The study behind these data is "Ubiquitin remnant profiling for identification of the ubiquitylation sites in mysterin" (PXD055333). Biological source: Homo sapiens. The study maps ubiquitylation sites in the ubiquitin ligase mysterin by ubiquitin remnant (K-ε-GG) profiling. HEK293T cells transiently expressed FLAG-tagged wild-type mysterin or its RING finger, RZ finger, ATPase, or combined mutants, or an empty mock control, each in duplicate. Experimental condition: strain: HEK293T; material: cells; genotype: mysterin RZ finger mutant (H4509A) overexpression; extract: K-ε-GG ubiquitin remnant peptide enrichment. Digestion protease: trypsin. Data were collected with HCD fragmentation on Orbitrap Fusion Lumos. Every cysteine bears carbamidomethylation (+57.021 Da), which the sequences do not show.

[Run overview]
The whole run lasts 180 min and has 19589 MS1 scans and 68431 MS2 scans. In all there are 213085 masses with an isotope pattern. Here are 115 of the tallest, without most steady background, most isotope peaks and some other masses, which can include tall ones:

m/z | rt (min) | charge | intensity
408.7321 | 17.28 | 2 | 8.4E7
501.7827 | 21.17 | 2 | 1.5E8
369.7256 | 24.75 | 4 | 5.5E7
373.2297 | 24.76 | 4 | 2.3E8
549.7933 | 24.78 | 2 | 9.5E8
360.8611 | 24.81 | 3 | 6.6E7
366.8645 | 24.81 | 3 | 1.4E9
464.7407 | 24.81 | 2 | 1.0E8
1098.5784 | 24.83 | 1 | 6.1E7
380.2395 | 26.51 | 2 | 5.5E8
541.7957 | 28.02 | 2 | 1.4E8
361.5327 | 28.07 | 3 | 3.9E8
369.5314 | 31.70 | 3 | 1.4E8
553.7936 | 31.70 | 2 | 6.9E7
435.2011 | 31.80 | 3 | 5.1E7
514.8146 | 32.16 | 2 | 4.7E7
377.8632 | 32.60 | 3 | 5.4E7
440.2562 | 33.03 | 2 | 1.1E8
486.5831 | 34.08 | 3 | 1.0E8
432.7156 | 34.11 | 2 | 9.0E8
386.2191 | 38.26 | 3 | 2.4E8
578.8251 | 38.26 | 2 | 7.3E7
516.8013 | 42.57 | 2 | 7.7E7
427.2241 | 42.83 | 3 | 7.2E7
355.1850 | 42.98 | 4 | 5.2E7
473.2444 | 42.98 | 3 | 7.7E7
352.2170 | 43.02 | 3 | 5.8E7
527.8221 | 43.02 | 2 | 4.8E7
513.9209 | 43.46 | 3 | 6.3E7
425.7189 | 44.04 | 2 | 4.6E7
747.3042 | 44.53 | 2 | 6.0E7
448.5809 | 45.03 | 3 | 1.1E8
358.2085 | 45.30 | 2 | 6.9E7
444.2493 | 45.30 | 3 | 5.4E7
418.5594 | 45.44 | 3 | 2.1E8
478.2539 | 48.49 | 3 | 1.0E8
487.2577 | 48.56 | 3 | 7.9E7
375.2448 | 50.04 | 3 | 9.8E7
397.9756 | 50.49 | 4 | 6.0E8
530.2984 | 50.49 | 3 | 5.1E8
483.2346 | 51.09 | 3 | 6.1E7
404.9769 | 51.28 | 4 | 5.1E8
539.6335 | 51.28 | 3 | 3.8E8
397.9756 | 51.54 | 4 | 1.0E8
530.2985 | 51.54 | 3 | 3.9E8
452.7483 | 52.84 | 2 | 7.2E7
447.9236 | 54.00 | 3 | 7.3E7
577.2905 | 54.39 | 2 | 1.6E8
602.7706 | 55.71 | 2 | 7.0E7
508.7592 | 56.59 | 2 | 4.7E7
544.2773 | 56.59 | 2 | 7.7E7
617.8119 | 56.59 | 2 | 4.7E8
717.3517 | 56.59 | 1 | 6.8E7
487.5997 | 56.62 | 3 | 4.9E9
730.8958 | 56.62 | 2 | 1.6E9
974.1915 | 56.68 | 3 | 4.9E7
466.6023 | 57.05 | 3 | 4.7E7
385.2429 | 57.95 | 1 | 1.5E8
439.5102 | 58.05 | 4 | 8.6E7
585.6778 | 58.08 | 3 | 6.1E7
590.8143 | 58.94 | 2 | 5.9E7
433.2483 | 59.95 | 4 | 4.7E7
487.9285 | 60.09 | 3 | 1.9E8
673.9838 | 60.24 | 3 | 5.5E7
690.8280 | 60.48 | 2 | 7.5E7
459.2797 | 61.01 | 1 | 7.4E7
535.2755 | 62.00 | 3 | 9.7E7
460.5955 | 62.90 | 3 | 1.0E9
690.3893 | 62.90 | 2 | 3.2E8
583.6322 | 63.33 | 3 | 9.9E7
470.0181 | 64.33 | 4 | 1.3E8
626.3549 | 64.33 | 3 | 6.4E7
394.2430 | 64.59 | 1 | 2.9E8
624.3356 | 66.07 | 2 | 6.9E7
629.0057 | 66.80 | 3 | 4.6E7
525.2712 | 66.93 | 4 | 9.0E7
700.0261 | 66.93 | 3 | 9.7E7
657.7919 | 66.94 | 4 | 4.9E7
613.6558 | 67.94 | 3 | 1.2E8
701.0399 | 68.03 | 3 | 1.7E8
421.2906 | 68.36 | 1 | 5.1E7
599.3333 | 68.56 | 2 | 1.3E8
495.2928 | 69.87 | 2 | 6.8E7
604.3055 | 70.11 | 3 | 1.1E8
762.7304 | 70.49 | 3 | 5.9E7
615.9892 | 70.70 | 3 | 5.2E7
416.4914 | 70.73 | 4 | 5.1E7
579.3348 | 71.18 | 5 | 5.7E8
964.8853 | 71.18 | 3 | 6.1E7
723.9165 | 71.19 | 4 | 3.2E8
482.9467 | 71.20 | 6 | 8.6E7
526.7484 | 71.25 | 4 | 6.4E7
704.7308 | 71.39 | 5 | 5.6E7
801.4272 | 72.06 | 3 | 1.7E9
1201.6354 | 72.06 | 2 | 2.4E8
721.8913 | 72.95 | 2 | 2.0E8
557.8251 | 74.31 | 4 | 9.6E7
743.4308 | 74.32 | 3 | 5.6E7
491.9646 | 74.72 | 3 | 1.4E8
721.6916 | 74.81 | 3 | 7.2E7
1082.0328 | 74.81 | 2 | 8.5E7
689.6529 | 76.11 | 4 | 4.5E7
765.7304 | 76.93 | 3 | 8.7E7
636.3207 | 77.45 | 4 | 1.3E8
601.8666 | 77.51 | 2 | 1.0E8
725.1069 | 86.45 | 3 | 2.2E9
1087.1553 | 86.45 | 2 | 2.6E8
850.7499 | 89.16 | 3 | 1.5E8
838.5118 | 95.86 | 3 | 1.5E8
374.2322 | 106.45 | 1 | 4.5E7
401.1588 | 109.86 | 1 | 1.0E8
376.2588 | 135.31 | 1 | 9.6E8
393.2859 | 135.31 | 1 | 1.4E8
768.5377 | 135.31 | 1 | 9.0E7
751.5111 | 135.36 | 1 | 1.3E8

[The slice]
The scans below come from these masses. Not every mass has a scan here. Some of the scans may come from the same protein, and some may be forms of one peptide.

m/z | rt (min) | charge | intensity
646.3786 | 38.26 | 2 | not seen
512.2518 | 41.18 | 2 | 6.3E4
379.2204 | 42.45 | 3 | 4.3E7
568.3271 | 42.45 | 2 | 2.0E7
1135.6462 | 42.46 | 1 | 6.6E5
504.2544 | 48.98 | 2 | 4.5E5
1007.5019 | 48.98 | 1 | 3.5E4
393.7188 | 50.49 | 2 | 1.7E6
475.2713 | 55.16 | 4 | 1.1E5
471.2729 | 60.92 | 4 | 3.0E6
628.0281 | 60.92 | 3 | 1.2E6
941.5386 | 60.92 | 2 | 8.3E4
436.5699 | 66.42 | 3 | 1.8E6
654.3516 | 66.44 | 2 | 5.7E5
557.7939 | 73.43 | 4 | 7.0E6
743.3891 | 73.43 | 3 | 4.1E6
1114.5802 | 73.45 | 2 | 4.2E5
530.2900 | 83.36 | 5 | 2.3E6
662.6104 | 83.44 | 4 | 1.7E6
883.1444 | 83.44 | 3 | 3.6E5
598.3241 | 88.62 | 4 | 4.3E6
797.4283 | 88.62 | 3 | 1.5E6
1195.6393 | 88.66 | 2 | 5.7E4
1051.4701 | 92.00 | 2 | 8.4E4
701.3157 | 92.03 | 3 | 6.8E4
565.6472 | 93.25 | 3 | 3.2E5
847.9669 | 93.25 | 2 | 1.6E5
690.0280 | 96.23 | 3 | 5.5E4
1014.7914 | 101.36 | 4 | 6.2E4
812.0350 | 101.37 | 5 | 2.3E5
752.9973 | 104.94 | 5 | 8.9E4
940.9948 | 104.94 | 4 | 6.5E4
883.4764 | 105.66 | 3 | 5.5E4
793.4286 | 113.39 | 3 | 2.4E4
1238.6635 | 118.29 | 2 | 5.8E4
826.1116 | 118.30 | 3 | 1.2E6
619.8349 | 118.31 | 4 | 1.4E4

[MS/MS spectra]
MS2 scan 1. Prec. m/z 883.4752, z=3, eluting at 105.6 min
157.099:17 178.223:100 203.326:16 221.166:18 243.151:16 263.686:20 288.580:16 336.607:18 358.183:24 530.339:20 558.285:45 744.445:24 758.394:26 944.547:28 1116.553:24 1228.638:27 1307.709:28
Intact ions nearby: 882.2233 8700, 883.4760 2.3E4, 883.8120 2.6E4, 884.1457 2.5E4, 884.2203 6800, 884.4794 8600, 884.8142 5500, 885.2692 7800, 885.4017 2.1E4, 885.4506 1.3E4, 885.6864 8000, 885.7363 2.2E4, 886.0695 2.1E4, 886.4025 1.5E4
ID: RVMEELPLM[+15.9949]LLSEFSLVDK[+114.0429]LR
ID confidence: highly likely, 90%
Lower-ranked matches: none found
Peak annotations:
157.099 17 ?
178.223 100 ?
203.326 16 ?
221.166 18 ?
243.151 16 ?
263.686 20 ?
288.580 16 ?
336.607 18 ?
358.183 24 internal-PLM[+15.9949]
530.339 20 y3
558.285 45 b9^2
744.445 24 y5
758.394 26 b6
944.547 28 y7
1116.553 24 ?
1228.638 27 b10
1307.709 28 y10

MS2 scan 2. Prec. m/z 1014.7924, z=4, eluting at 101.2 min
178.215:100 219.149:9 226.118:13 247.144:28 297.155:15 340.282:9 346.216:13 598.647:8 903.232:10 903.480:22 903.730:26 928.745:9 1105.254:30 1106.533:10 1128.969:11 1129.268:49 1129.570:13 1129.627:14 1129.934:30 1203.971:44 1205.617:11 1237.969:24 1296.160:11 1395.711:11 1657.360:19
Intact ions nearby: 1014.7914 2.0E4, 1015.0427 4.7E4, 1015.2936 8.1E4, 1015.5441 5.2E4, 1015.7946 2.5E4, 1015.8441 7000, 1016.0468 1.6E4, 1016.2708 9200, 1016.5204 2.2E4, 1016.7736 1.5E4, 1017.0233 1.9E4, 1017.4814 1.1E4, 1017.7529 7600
ID: VFVTPQAPLEAIQAYLAGHYRVPK[+114.0429]QTLSAAAVFNDR
ID confidence: about even, 60%
Lower-ranked matches: none found
Peak annotations:
178.215 100 ?
219.149 9 a2
226.118 13 ?
247.144 28 b2
297.155 15 internal-PQA
340.282 9 ?
346.216 13 b3
598.647 8 ?
903.232 10 ?
903.480 22 ?
903.730 26 ?
928.745 9 ?
1105.254 30 y29^3
1106.533 10 ?
1128.969 11 ?
1129.268 49 ?
1129.570 13 ?
1129.627 14 ?
1129.934 30 ?
1203.971 44 y32^3
1205.617 11 y21-18^2
1237.969 24 ?
1296.160 11 y22^2
1395.711 11 y24^2
1657.360 19 y29^2

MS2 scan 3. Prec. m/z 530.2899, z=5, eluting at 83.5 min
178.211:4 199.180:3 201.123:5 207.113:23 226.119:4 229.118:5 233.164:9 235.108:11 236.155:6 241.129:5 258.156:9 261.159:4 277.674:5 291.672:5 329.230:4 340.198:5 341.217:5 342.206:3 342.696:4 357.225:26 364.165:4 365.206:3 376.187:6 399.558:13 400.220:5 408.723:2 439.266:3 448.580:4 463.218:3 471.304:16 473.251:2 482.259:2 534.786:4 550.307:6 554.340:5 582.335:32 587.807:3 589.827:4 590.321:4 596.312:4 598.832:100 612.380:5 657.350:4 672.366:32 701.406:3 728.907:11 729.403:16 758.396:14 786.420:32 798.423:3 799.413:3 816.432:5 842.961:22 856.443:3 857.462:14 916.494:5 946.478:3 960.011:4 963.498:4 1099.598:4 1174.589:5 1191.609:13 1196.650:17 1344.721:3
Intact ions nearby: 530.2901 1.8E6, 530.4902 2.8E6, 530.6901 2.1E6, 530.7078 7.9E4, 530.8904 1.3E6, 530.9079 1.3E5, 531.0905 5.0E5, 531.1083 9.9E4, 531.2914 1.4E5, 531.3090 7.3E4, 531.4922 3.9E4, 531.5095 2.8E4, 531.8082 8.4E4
ID: TRVPQFSFLDIFPK[+114.0429]VTCRPPK
ID confidence: almost certain, 99%
Lower-ranked matches: none found
Peak annotations:
178.211 4 ?
199.180 3 ?
201.123 5 internal-VT
207.113 23 internal-FS-28
226.119 4 internal-PQ
229.118 5 internal-LD
233.164 9 internal-FL-28
235.108 11 internal-FS
236.155 6 ?
241.129 5 b2-17
258.156 9 b2
261.159 4 internal-FL
277.674 5 ?
291.672 5 b5^2
329.230 4 a3
340.198 5 b3-17
341.217 5 y3
342.206 3 ?
342.696 4 ?
357.225 26 b3
364.165 4 ?
365.206 3 b6^2
376.187 6 internal-FLD
399.558 13 y9^3
400.220 5 ?
408.723 2 b7^2
439.266 3 internal-PK[+114.0429]V
448.580 4 y10^3
463.218 3 internal-SFLD
471.304 16 ?
473.251 2 b8-18^2
482.259 2 b8^2
534.786 4 ?
550.307 6 y8^2
554.340 5 a5
582.335 32 b5
587.807 3 ?
589.827 4 y9-18^2
590.321 4 y9-17^2
596.312 4 b10^2
598.832 100 y9^2
612.380 5 ?
657.350 4 y5
672.366 32 y10^2
701.406 3 a6
728.907 11 y11^2
729.403 16 b6
758.396 14 y6
786.420 32 y12^2
798.423 3 b7-18
799.413 3 b7-17
816.432 5 b7
842.961 22 y13^2
856.443 3 internal-PK[+114.0429]VTCR
857.462 14 y7
916.494 5 y14^2
946.478 3 b8-17
960.011 4 y15^2
963.498 4 b8
1099.598 4 y8
1174.589 5 b10-17
1191.609 13 b10
1196.650 17 y9
1344.721 3 ?

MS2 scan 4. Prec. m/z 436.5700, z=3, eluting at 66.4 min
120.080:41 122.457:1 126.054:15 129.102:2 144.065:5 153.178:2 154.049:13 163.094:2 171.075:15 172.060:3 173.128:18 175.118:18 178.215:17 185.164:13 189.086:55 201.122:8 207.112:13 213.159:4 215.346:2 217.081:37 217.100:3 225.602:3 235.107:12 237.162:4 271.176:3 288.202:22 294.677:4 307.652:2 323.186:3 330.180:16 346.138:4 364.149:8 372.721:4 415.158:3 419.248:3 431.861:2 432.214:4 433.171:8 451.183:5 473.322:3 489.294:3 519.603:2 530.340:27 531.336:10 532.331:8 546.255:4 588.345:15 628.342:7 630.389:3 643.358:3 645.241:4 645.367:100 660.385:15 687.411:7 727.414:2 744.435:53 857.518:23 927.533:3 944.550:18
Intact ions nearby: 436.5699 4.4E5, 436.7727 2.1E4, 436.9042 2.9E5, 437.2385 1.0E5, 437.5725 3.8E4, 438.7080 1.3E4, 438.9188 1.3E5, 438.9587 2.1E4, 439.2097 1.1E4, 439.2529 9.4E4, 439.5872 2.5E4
Relative to scan 1, this peptide measures about 1340.72 Da lighter. Shared peaks include that scan's y3, y5 and y7.
ID: SEFSLVDK[+114.0429]LR
ID confidence: almost certain, 99%
Lower-ranked matches: none found
Peak annotations:
120.080 41 imm. F
122.457 1 ?
126.054 15 ?
129.102 2 ?
144.065 5 ?
153.178 2 ?
154.049 13 ?
163.094 2 ?
171.075 15 ?
172.060 3 ?
173.128 18 internal-SL-28
175.118 18 y1
178.215 17 ?
185.164 13 internal-LV-28
189.086 55 a2
201.122 8 internal-SL
207.112 13 internal-FS-28
213.159 4 internal-LV
215.346 2 ?
217.081 37 b2
217.100 3 ?
225.602 3 ?
235.107 12 internal-FS
237.162 4 ?
271.176 3 y2-17
288.202 22 y2
294.677 4 ?
307.652 2 ?
323.186 3 y4^2
330.180 16 ?
346.138 4 b3-18
364.149 8 b3
372.721 4 y5^2
415.158 3 ?
419.248 3 ?
431.861 2 ?
432.214 4 ?
433.171 8 b4-18
451.183 5 b4
473.322 3 ?
489.294 3 ?
519.603 2 ?
530.340 27 y3
531.336 10 ?
532.331 8 ?
546.255 4 b5-18
588.345 15 ?
628.342 7 y4-17
630.389 3 ?
643.358 3 ?
645.241 4 ?
645.367 100 y4
660.385 15 ?
687.411 7 ?
727.414 2 y5-17
744.435 53 y5
857.518 23 y6
927.533 3 y7-17
944.550 18 y7

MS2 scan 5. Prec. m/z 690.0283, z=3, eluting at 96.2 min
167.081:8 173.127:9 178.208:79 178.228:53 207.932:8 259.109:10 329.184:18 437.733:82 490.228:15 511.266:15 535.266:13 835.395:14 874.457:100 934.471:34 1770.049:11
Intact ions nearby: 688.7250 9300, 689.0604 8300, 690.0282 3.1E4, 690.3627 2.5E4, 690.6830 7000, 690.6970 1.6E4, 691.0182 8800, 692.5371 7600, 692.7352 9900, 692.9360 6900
ID: VPQFSFLDIFPK[+114.0429]VTCR
ID confidence: highly likely, 90%
Lower-ranked matches: none found
Peak annotations:
167.081 8 ?
173.127 9 ?
178.208 79 ?
178.228 53 ?
207.932 8 ?
259.109 10 ?
329.184 18 ?
437.733 82 y6^2
490.228 15 ?
511.266 15 y7^2
535.266 13 y4
835.395 14 ?
874.457 100 y6
934.471 34 b8
1770.049 11 ?

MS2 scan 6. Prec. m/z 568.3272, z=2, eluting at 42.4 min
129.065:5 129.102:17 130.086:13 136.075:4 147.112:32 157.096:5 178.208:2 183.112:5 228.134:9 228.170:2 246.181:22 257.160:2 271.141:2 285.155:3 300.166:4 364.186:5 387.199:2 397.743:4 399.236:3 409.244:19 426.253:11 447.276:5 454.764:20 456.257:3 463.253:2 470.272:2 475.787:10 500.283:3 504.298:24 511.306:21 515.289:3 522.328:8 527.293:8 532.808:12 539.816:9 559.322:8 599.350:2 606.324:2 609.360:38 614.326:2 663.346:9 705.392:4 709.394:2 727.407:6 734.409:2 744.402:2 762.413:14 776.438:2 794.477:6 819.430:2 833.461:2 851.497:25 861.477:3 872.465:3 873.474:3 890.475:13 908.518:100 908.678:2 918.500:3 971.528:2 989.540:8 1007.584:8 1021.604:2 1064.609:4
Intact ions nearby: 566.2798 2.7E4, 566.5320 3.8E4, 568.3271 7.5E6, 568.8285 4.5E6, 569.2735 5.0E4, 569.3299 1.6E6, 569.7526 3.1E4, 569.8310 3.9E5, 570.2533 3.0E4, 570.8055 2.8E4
ID: AGVGK[+114.0429]SLYVK
ID confidence: almost certain, 99%
Lower-ranked matches: none found
Peak annotations:
129.065 5 b2
129.102 17 y1-18
130.086 13 y1-17
136.075 4 imm. Y
147.112 32 y1
157.096 5 internal-GV
178.208 2 ?
183.112 5 ?
228.134 9 b3
228.170 2 y2-18
246.181 22 y2
257.160 2 a4
271.141 2 ?
285.155 3 b4
300.166 4 internal-GK[+114.0429]
364.186 5 internal-SLY
387.199 2 internal-GK[+114.0429]S
397.743 4 ?
399.236 3 internal-VGK[+114.0429]
409.244 19 y3
426.253 11 y6^2
447.276 5 ?
454.764 20 y7^2
456.257 3 internal-GVGK[+114.0429]
463.253 2 internal-SLYV
470.272 2 ?
475.787 10 ?
500.283 3 internal-GK[+114.0429]SL
504.298 24 y8^2
511.306 21 ?
515.289 3 ?
522.328 8 y4
527.293 8 b5
532.808 12 y9^2
539.816 9 ?
559.322 8 precursor-18^2
599.350 2 ?
606.324 2 internal-K[+114.0429]SLY
609.360 38 y5
614.326 2 b6
663.346 9 ?
705.392 4 ?
709.394 2 b7-18
727.407 6 b7
734.409 2 ?
744.402 2 ?
762.413 14 ?
776.438 2 ?
794.477 6 ?
819.430 2 ?
833.461 2 ?
851.497 25 y6
861.477 3 ?
872.465 3 b8-18
873.474 3 b8-18 13C
890.475 13 b8
908.518 100 y7
908.678 2 ?
918.500 3 ?
971.528 2 b9-18
989.540 8 b9
1007.584 8 y8
1021.604 2 ?
1064.609 4 y9

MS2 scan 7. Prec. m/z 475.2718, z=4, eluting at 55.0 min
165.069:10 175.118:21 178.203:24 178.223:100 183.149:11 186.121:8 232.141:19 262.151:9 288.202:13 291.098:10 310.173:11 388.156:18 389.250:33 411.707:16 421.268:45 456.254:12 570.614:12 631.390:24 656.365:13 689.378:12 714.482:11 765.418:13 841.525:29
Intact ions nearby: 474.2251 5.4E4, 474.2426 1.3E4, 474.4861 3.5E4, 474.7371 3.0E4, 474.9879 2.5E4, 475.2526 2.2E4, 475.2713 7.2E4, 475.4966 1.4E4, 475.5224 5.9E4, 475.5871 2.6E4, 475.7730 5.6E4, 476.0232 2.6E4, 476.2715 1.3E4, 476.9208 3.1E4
ID: M[+15.9949]QLNVK[+114.0429]NVPLK[+114.0429]TIR
ID confidence: about even, 40%
Lower-ranked matches: none found
Peak annotations:
165.069 10 ?
175.118 21 y1
178.203 24 ?
178.223 100 ?
183.149 11 ?
186.121 8 y3-18^2
232.141 19 ?
262.151 9 ?
288.202 13 y2
291.098 10 ?
310.173 11 ?
388.156 18 ?
389.250 33 y3
411.707 16 ?
421.268 45 y6^2
456.254 12 internal-NVK[+114.0429]
570.614 12 ?
631.390 24 y4
656.365 13 ?
689.378 12 ?
714.482 11 ?
765.418 13 ?
841.525 29 y6

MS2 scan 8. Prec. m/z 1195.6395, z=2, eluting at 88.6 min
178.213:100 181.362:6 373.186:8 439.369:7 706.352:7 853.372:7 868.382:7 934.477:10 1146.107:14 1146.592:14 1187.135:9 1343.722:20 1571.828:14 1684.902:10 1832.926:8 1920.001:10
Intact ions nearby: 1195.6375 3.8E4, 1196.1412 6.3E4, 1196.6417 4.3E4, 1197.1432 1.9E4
ID: VPQFSFLDIFPK[+114.0429]VTCRPPK
ID confidence: highly likely, 85%
Lower-ranked matches: none found
Peak annotations:
178.213 100 ?
181.362 6 ?
373.186 8 internal-PQF
439.369 7 ?
706.352 7 b6
853.372 7 ?
868.382 7 ?
934.477 10 b8
1146.107 14 y18^2
1146.592 14 ?
1187.135 9 precursor-17^2
1343.722 20 y10
1571.828 14 y12
1684.902 10 y13
1832.926 8 ?
1920.001 10 ?

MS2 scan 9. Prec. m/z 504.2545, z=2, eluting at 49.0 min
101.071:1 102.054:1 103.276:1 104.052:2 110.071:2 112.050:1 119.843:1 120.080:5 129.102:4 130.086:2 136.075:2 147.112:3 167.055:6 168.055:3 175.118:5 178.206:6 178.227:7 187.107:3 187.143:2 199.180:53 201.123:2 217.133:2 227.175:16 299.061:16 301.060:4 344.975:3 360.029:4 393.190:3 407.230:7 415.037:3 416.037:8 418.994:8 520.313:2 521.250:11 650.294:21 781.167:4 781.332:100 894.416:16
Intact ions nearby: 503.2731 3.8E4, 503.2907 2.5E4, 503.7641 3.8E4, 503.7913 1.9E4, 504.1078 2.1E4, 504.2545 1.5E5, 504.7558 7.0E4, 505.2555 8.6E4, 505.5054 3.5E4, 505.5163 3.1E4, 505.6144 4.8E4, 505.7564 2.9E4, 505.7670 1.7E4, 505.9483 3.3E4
ID: IIMEQSMR
ID confidence: almost certain, 99%
Lower-ranked matches: none found
Peak annotations:
101.071 1 imm. Q
102.054 1 imm. E
103.276 1 ?
104.052 2 imm. M
110.071 2 ?
112.050 1 ?
119.843 1 ?
120.080 5 ?
129.102 4 ?
130.086 2 ?
136.075 2 ?
147.112 3 ?
167.055 6 ?
168.055 3 ?
175.118 5 y1
178.206 6 ?
178.227 7 ?
187.107 3 ?
187.143 2 ?
199.180 53 a2
201.123 2 ?
217.133 2 ?
227.175 16 b2
299.061 16 ?
301.060 4 ?
344.975 3 ?
360.029 4 ?
393.190 3 y3
407.230 7 ?
415.037 3 ?
416.037 8 ?
418.994 8 ?
520.313 2 ?
521.250 11 y4
650.294 21 y5
781.167 4 ?
781.332 100 y6
894.416 16 y7

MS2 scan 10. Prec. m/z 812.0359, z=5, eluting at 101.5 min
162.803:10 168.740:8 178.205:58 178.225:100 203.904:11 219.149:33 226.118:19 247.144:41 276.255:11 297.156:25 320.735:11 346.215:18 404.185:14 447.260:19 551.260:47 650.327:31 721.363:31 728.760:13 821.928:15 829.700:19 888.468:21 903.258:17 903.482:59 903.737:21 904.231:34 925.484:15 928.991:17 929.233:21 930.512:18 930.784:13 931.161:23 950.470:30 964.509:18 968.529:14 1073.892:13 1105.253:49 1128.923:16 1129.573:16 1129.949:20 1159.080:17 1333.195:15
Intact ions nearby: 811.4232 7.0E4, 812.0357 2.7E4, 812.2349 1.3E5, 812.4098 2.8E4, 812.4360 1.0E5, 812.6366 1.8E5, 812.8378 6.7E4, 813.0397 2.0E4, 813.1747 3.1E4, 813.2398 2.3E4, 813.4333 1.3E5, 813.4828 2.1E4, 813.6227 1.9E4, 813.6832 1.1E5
ID: VFVTPQAPLEAIQAYLAGHYRVPK[+114.0429]QTLSAAAVFNDR
ID confidence: highly likely, 90%
Lower-ranked matches: none found
Peak annotations:
162.803 10 ?
168.740 8 ?
178.205 58 ?
178.225 100 ?
203.904 11 ?
219.149 33 a2
226.118 19 ?
247.144 41 b2
276.255 11 ?
297.156 25 internal-PQA
320.735 11 ?
346.215 18 b3
404.185 14 y3
447.260 19 b4
551.260 47 y4
650.327 31 y5
721.363 31 y6
728.760 13 ?
821.928 15 ?
829.700 19 ?
888.468 21 ?
903.258 17 ?
903.482 59 ?
903.737 21 ?
904.231 34 ?
925.484 15 ?
928.991 17 ?
929.233 21 ?
930.512 18 ?
930.784 13 ?
931.161 23 ?
950.470 30 y9
964.509 18 ?
968.529 14 y25^3
1073.892 13 ?
1105.253 49 y29^3
1128.923 16 y30^3
1129.573 16 ?
1129.949 20 ?
1159.080 17 ?
1333.195 15 ?

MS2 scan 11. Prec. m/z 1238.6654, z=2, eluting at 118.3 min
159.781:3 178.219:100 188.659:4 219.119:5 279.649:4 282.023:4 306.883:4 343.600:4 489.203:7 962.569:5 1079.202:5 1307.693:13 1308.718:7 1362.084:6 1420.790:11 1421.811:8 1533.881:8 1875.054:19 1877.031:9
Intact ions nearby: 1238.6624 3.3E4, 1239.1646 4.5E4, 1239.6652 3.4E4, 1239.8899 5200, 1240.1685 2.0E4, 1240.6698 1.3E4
ID: VMEELPLMLLSEFSLVDK[+114.0429]LR
ID confidence: highly likely, 90%
Lower-ranked matches: none found
Peak annotations:
159.781 3 ?
178.219 100 ?
188.659 4 ?
219.119 5 ?
279.649 4 ?
282.023 4 ?
306.883 4 ?
343.600 4 ?
489.203 7 b4
962.569 5 ?
1079.202 5 ?
1307.693 13 y10
1308.718 7 ?
1362.084 6 ?
1420.790 11 y11
1421.811 8 ?
1533.881 8 y12
1875.054 19 y15
1877.031 9 ?

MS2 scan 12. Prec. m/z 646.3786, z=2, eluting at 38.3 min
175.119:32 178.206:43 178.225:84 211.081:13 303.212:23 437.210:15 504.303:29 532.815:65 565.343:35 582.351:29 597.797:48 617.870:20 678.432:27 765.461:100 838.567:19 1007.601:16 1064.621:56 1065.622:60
Compared with scan 6, the neutral mass is about 156.10 Da heavier. Moved by the same mass: that scan's y1 to 303.212 (y2 here), y3 to 565.343 (y4 here), y4 to 678.432 (y5 here), y5 to 765.461 (y6 here), y6 to 1007.601 (y7 here).
ID: AGVGK[+114.0429]SLYVKR
ID confidence: almost certain, 99%
Lower-ranked matches: none found
Peak annotations:
175.119 32 y1
178.206 43 ?
178.225 84 ?
211.081 13 ?
303.212 23 y2
437.210 15 ?
504.303 29 y7^2
532.815 65 y8^2
565.343 35 y4
582.351 29 y9^2
597.797 48 ?
617.870 20 ?
678.432 27 y5
765.461 100 y6
838.567 19 ?
1007.601 16 y7
1064.621 56 y8
1065.622 60 y8 13C

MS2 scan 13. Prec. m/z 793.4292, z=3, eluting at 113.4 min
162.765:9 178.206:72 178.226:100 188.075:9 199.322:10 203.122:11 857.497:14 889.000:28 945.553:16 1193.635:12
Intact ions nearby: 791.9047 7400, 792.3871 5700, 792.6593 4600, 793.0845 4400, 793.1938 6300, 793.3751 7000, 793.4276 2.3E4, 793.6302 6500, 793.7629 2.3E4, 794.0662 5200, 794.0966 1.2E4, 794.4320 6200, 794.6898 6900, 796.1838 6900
ID: VMEELPLM[+15.9949]LLSEFSLVDKLR
ID confidence: about even, 60%
Lower-ranked matches: none found
Peak annotations:
162.765 9 ?
178.206 72 ?
178.226 100 ?
188.075 9 ?
199.322 10 ?
203.122 11 a2
857.497 14 ?
889.000 28 y15^2
945.553 16 y16^2
1193.635 12 y10

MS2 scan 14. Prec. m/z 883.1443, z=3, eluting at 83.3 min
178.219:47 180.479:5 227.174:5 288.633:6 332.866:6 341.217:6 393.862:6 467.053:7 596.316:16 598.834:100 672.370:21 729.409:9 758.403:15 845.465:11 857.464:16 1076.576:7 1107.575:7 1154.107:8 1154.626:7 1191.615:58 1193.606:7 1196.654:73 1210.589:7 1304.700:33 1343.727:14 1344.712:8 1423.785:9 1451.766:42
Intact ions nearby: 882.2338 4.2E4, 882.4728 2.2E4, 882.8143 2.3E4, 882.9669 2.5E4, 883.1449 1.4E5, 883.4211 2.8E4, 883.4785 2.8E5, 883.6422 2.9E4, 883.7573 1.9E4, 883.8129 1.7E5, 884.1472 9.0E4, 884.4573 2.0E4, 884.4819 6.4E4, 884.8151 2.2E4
The same neutral mass as scan 3, in a different charge state and at about the same time. The peaks in common include that scan's b10, b10^2, y3, y6, y7, y9, y9^2 and y10^2.
ID: TRVPQFSFLDIFPK[+114.0429]VTCRPPK
ID confidence: highly likely, 90%
Lower-ranked matches: none found
Peak annotations:
178.219 47 ?
180.479 5 ?
227.174 5 ?
288.633 6 ?
332.866 6 ?
341.217 6 y3
393.862 6 ?
467.053 7 ?
596.316 16 b10^2
598.834 100 y9^2
672.370 21 y10^2
729.409 9 b6
758.403 15 y6
845.465 11 ?
857.464 16 y7
1076.576 7 b9
1107.575 7 ?
1154.107 8 b18^2
1154.626 7 ?
1191.615 58 b10
1193.606 7 b19-18^2
1196.654 73 y9
1210.589 7 ?
1304.700 33 b11
1343.727 14 y10
1344.712 8 ?
1423.785 9 ?
1451.766 42 b12

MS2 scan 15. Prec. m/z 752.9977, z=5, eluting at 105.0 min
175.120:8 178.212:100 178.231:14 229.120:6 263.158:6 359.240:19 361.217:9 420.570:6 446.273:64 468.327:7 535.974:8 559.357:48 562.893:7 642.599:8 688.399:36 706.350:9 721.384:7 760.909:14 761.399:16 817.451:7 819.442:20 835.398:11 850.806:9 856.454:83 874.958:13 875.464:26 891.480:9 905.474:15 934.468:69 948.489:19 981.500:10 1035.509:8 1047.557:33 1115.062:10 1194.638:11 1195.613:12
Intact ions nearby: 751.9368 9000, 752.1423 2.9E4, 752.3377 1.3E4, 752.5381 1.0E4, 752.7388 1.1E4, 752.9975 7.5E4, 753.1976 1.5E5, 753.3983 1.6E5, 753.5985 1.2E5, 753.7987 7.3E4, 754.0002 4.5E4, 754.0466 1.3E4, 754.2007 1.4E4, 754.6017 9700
ID: VPQFSFLDIFPK[+114.0429]VTCRPPK[+114.0429]EVIDMELSALR
ID confidence: less likely, 30%
Lower-ranked matches: none found
Peak annotations:
175.120 8 y1
178.212 100 ?
178.231 14 ?
229.120 6 internal-LD
263.158 6 ?
359.240 19 y3
361.217 9 ?
420.570 6 ?
446.273 64 y4
468.327 7 ?
535.974 8 ?
559.357 48 y5
562.893 7 ?
642.599 8 ?
688.399 36 y6
706.350 9 b6
721.384 7 ?
760.909 14 ?
761.399 16 ?
817.451 7 ?
819.442 20 b7
835.398 11 ?
850.806 9 ?
856.454 83 y14^2
874.958 13 ?
875.464 26 ?
891.480 9 ?
905.474 15 b21^3
934.468 69 b8
948.489 19 ?
981.500 10 b23^3
1035.509 8 ?
1047.557 33 b9
1115.062 10 ?
1194.638 11 b10
1195.613 12 ?

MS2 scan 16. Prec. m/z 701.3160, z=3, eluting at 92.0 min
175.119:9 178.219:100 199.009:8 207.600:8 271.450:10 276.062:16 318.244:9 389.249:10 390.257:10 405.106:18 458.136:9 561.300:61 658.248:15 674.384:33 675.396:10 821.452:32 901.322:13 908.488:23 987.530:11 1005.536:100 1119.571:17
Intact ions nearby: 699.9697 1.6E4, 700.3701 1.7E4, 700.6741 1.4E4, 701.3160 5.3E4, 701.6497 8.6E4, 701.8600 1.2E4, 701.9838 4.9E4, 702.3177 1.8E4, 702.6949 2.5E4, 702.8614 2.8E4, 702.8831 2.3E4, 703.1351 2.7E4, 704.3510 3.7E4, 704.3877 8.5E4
ID: DCEASLFCNPSFIGDTLR
ID confidence: almost certain, 99%
Lower-ranked matches: none found
Peak annotations:
175.119 9 y1
178.219 100 ?
199.009 8 ?
207.600 8 ?
271.450 10 ?
276.062 16 b2
318.244 9 ?
389.249 10 y3
390.257 10 ?
405.106 18 b3
458.136 9 b4-18
561.300 61 y5
658.248 15 b6-18
674.384 33 y6
675.396 10 ?
821.452 32 y7
901.322 13 ?
908.488 23 y8
987.530 11 y9-18
1005.536 100 y9
1119.571 17 y10

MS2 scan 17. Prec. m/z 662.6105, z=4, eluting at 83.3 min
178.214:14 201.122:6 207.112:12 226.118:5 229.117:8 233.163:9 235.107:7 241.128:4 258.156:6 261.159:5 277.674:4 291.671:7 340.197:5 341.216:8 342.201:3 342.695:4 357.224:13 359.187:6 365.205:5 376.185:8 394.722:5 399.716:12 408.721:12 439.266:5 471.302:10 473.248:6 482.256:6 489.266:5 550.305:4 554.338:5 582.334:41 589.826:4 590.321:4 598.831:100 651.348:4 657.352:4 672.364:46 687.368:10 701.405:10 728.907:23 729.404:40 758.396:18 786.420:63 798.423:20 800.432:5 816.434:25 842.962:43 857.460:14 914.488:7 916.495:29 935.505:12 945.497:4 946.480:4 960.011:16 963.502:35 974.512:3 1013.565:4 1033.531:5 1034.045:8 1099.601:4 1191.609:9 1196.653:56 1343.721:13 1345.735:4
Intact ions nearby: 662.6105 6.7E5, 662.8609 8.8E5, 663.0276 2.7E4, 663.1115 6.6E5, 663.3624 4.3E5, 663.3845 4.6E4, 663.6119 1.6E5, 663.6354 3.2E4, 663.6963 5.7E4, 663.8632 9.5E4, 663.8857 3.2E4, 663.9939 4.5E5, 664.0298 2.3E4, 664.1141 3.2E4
Same neutral mass as scan 3, in a different charge state and at about the same time. The peaks in common include scan 3's y9, y9^2, y10^2, y11^2, y12^2, y13^2, y14^2 and y15^2.
ID: TRVPQFSFLDIFPK[+114.0429]VTCRPPK
ID confidence: almost certain, 99%
Lower-ranked matches: none found
Peak annotations:
178.214 14 ?
201.122 6 internal-VT
207.112 12 internal-FS-28
226.118 5 internal-PQ
229.117 8 internal-LD
233.163 9 internal-FL-28
235.107 7 internal-FS
241.128 4 b2-17
258.156 6 b2
261.159 5 internal-FL
277.674 4 ?
291.671 7 b5^2
340.197 5 b3-17
341.216 8 y3
342.201 3 internal-LDI
342.695 4 ?
357.224 13 b3
359.187 6 ?
365.205 5 b6^2
376.185 8 internal-FLD
394.722 5 ?
399.716 12 b7-18^2
408.721 12 b7^2
439.266 5 internal-PK[+114.0429]V
471.302 10 ?
473.248 6 b8-18^2
482.256 6 b8^2
489.266 5 ?
550.305 4 y8^2
554.338 5 a5
582.334 41 b5
589.826 4 y9-18^2
590.321 4 y9-17^2
598.831 100 y9^2
651.348 4 ?
657.352 4 y5
672.364 46 y10^2
687.368 10 ?
701.405 10 a6
728.907 23 y11^2
729.404 40 b6
758.396 18 y6
786.420 63 y12^2
798.423 20 b7-18
800.432 5 ?
816.434 25 b7
842.962 43 y13^2
857.460 14 y7
914.488 7 ?
916.495 29 y14^2
935.505 12 a8
945.497 4 b8-18
946.480 4 b8-17
960.011 16 y15^2
963.502 35 b8
974.512 3 ?
1013.565 4 ?
1033.531 5 ?
1034.045 8 ?
1099.601 4 y8
1191.609 9 b10
1196.653 56 y9
1343.721 13 y10
1345.735 4 ?

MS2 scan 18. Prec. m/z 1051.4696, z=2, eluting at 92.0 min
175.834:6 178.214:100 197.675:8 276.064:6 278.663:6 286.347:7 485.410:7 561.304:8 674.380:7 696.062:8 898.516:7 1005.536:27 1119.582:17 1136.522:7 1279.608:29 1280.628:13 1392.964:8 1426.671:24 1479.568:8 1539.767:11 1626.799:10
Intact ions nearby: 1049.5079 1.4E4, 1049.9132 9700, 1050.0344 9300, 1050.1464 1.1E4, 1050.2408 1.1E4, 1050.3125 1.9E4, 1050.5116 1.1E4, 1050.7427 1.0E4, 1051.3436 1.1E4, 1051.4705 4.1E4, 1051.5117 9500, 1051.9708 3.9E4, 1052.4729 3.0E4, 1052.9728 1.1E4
Same neutral mass as scan 16, in a different charge state and at about the same time. Recurring here: scan 16's b2, y5, y6, y9 and y10.
ID: DCEASLFCNPSFIGDTLR
ID confidence: almost certain, 99%
Lower-ranked matches: none found
Peak annotations:
175.834 6 ?
178.214 100 ?
197.675 8 ?
276.064 6 b2
278.663 6 ?
286.347 7 ?
485.410 7 ?
561.304 8 y5
674.380 7 y6
696.062 8 ?
898.516 7 ?
1005.536 27 y9
1119.582 17 y10
1136.522 7 ?
1279.608 29 y11
1280.628 13 ?
1392.964 8 ?
1426.671 24 y12
1479.568 8 ?
1539.767 11 y13
1626.799 10 y14

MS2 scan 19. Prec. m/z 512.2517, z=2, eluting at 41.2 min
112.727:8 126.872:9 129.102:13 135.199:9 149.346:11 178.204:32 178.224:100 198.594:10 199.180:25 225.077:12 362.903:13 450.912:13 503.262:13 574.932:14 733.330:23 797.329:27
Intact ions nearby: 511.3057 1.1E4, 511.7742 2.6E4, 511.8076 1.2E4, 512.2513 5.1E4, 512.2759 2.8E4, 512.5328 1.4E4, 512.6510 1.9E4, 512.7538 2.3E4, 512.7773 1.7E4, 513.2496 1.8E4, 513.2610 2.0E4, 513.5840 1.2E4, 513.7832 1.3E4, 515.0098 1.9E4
ID: IIM[+15.9949]EQSMR
ID confidence: about even, 50%
Lower-ranked matches: IIMEQSM[+15.9949]R - about even, 40%
The doubt is over which residue is modified.
Peak annotations (first sequence):
112.727 8 ?
126.872 9 ?
129.102 13 ?
135.199 9 ?
149.346 11 ?
178.204 32 ?
178.224 100 ?
198.594 10 ?
199.180 25 a2
225.077 12 ?
362.903 13 ?
450.912 13 ?
503.262 13 b4
574.932 14 ?
733.330 23 y6-64
797.329 27 y6

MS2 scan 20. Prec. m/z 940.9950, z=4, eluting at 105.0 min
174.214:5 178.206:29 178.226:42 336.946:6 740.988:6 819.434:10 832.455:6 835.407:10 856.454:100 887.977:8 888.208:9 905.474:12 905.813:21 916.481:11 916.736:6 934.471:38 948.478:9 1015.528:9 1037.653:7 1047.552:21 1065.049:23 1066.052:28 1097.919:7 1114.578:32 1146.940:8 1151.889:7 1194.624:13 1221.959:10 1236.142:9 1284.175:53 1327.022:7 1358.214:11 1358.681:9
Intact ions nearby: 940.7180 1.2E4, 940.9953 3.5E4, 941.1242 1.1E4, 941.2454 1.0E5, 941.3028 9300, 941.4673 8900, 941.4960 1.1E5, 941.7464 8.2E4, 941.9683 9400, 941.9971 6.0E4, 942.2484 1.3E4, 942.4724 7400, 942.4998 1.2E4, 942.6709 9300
ID: VPQFSFLDIFPK[+114.0429]VTCRPPK[+114.0429]EVIDMELSALR
ID confidence: about even, 40%
Lower-ranked matches: none found
Peak annotations:
174.214 5 ?
178.206 29 ?
178.226 42 ?
336.946 6 ?
740.988 6 ?
819.434 10 b7
832.455 6 ?
835.407 10 ?
856.454 100 y14^2
887.977 8 ?
888.208 9 ?
905.474 12 b21^3
905.813 21 b21^3 13C
916.481 11 ?
916.736 6 ?
934.471 38 b8
948.478 9 ?
1015.528 9 ?
1037.653 7 ?
1047.552 21 b9
1065.049 23 y17^2
1066.052 28 ?
1097.919 7 ?
1114.578 32 y18^2
1146.940 8 ?
1151.889 7 ?
1194.624 13 b10
1221.959 10 ?
1236.142 9 ?
1284.175 53 y20^2
1327.022 7 ?
1358.214 11 ?
1358.681 9 ?

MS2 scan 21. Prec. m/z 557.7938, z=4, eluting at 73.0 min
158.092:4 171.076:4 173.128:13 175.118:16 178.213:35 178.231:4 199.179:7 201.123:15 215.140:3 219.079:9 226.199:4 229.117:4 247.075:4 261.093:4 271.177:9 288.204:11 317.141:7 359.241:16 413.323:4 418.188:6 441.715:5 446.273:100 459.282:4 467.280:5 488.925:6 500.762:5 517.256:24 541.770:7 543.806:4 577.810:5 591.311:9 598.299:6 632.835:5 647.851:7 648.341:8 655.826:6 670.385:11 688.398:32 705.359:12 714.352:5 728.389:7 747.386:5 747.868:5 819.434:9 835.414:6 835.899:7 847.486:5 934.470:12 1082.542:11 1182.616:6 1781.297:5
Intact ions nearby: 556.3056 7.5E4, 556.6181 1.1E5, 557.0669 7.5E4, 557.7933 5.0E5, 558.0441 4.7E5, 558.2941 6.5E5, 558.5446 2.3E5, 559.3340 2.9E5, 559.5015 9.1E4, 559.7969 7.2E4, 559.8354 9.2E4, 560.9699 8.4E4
ID: VTCRPPK[+114.0429]EVIDMELSALR
ID confidence: almost certain, 99%
Lower-ranked matches: none found
Peak annotations:
158.092 4 y1-17
171.076 4 ?
173.128 13 a2
175.118 16 y1
178.213 35 ?
178.231 4 ?
199.179 7 ?
201.123 15 b2
215.140 3 ?
219.079 9 internal-DM-28
226.199 4 ?
229.117 4 internal-EV
247.075 4 internal-DM
261.093 4 internal-ME
271.177 9 y2-17
288.204 11 y2
317.141 7 internal-CR
359.241 16 y3
413.323 4 ?
418.188 6 internal-TCR
441.715 5 ?
446.273 100 y4
459.282 4 ?
467.280 5 ?
488.925 6 ?
500.762 5 ?
517.256 24 b4
541.770 7 b8^2
543.806 4 ?
577.810 5 ?
591.311 9 b9^2
598.299 6 ?
632.835 5 ?
647.851 7 b10^2
648.341 8 ?
655.826 6 ?
670.385 11 y6-18
688.398 32 y6
705.359 12 b11^2
714.352 5 ?
728.389 7 ?
747.386 5 ?
747.868 5 ?
819.434 9 y7
835.414 6 b13^2
835.899 7 ?
847.486 5 ?
934.470 12 y8
1082.542 11 b8
1182.616 6 ?
1781.297 5 ?

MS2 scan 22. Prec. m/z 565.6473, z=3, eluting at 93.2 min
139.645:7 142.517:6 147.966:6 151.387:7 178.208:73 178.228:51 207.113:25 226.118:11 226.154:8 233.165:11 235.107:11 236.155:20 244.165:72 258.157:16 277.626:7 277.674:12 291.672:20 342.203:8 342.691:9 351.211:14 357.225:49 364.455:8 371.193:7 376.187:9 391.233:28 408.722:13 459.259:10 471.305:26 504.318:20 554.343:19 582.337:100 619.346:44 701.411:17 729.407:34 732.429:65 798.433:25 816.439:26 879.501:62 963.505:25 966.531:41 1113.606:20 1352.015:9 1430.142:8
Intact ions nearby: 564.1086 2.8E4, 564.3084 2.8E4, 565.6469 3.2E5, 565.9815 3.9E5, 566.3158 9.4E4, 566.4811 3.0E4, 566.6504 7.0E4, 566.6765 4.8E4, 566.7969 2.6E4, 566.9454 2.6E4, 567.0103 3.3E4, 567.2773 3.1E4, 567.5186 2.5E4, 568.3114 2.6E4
Compared with scan 14, the neutral mass is about 952.49 Da lighter. Recurring here: scan 14's b6. Moved by the same mass: that scan's y9 to 244.165 (y2 here), y10 to 391.233 (y3 here).
ID: TRVPQFSFLDIFPK
ID confidence: almost certain, 99%
Lower-ranked matches: none found
Peak annotations:
139.645 7 ?
142.517 6 ?
147.966 6 ?
151.387 7 ?
178.208 73 ?
178.228 51 ?
207.113 25 internal-FS-28
226.118 11 internal-PQ
226.154 8 y2-18
233.165 11 ?
235.107 11 internal-FS
236.155 20 ?
244.165 72 y2
258.157 16 b2
277.626 7 ?
277.674 12 ?
291.672 20 b5^2
342.203 8 internal-LDI
342.691 9 ?
351.211 14 ?
357.225 49 b3
364.455 8 ?
371.193 7 ?
376.187 9 internal-FLD
391.233 28 y3
408.722 13 b7^2
459.259 10 ?
471.305 26 ?
504.318 20 y4
554.343 19 a5
582.337 100 b5
619.346 44 y5
701.411 17 a6
729.407 34 b6
732.429 65 y6
798.433 25 b7-18
816.439 26 b7
879.501 62 y7
963.505 25 b8
966.531 41 y8
1113.606 20 y9
1352.015 9 ?
1430.142 8 ?

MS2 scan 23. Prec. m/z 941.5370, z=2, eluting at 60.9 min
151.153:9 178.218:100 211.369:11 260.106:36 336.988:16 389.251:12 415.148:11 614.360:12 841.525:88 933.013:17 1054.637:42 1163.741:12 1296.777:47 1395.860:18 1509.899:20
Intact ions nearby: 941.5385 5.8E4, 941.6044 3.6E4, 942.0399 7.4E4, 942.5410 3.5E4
ID: MQLNVK[+114.0429]NVPLK[+114.0429]TIR
ID confidence: highly likely, 90%
Lower-ranked matches: none found
Peak annotations:
151.153 9 ?
178.218 100 ?
211.369 11 ?
260.106 36 b2
336.988 16 ?
389.251 12 y3
415.148 11 ?
614.360 12 y4-17
841.525 88 y6
933.013 17 ?
1054.637 42 y8
1163.741 12 ?
1296.777 47 y9
1395.860 18 y10
1509.899 20 y11

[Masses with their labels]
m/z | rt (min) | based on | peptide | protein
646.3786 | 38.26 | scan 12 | AGVGK[+114.0429]SLYVKR | RNF213
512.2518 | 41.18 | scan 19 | IIM[+15.9949]EQSMR (site uncertain) | RNF213
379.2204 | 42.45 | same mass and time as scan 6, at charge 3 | AGVGK[+114.0429]SLYVK | RNF213
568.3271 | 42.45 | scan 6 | AGVGK[+114.0429]SLYVK | RNF213
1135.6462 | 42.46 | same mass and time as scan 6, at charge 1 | AGVGK[+114.0429]SLYVK | RNF213
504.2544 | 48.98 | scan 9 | IIMEQSMR | RNF213
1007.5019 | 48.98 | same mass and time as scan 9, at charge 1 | IIMEQSMR | RNF213
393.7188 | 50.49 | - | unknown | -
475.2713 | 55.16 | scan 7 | M[+15.9949]QLNVK[+114.0429]NVPLK[+114.0429]TIR (only a guess) | RNF213, if the peptide is right
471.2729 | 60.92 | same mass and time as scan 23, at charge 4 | MQLNVK[+114.0429]NVPLK[+114.0429]TIR | RNF213
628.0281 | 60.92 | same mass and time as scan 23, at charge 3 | MQLNVK[+114.0429]NVPLK[+114.0429]TIR | RNF213
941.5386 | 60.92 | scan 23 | MQLNVK[+114.0429]NVPLK[+114.0429]TIR | RNF213
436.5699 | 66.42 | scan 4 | SEFSLVDK[+114.0429]LR | RNF213
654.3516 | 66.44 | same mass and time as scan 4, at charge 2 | SEFSLVDK[+114.0429]LR | RNF213
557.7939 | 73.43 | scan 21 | VTCRPPK[+114.0429]EVIDMELSALR | RNF213
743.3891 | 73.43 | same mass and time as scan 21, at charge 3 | VTCRPPK[+114.0429]EVIDMELSALR | RNF213
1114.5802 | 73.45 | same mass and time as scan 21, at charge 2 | VTCRPPK[+114.0429]EVIDMELSALR | RNF213
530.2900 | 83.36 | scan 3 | TRVPQFSFLDIFPK[+114.0429]VTCRPPK | RNF213
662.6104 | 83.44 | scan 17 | TRVPQFSFLDIFPK[+114.0429]VTCRPPK | RNF213
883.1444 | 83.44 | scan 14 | TRVPQFSFLDIFPK[+114.0429]VTCRPPK | RNF213
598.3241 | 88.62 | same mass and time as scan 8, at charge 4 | VPQFSFLDIFPK[+114.0429]VTCRPPK | RNF213
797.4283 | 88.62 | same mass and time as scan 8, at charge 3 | VPQFSFLDIFPK[+114.0429]VTCRPPK | RNF213
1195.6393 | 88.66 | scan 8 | VPQFSFLDIFPK[+114.0429]VTCRPPK | RNF213
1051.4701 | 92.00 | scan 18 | DCEASLFCNPSFIGDTLR | RNF213
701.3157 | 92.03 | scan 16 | DCEASLFCNPSFIGDTLR | RNF213
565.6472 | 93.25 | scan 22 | TRVPQFSFLDIFPK | RNF213
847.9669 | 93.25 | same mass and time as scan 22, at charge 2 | TRVPQFSFLDIFPK | RNF213
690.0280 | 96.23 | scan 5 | VPQFSFLDIFPK[+114.0429]VTCR | RNF213
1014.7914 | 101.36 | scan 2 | VFVTPQAPLEAIQAYLAGHYRVPK[+114.0429]QTLSAAAVFNDR (uncertain) | RNF213, if the peptide is right
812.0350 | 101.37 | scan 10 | VFVTPQAPLEAIQAYLAGHYRVPK[+114.0429]QTLSAAAVFNDR | RNF213
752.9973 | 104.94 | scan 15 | VPQFSFLDIFPK[+114.0429]VTCRPPK[+114.0429]EVIDMELSALR (only a guess) | RNF213, if the peptide is right
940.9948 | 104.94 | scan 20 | VPQFSFLDIFPK[+114.0429]VTCRPPK[+114.0429]EVIDMELSALR (only a guess) | RNF213, if the peptide is right
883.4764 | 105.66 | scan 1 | RVMEELPLM[+15.9949]LLSEFSLVDK[+114.0429]LR | RNF213
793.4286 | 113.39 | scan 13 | VMEELPLM[+15.9949]LLSEFSLVDKLR (uncertain) | RNF213, if the peptide is right
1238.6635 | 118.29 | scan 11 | VMEELPLMLLSEFSLVDK[+114.0429]LR | RNF213
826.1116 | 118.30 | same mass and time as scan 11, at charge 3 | VMEELPLMLLSEFSLVDK[+114.0429]LR | RNF213
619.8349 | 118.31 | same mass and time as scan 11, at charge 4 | VMEELPLMLLSEFSLVDK[+114.0429]LR | RNF213

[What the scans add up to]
- Scans 1, 3, 4, 5, 6, 8, 9, 10, 11, 12, 14, 16, 17, 18, 19, 21, 22 and 23: 14 peptides of E3 ubiquitin-protein ligase RNF213 (RNF213, Q63HN8). These scans cover residues 1759-1787, 1948-1983, 1994-2004, 2011-2024, 2116-2147 and 2228-2245 of its 5207 residues. Scans 2, 7, 13, 15 and 20 may belong here too.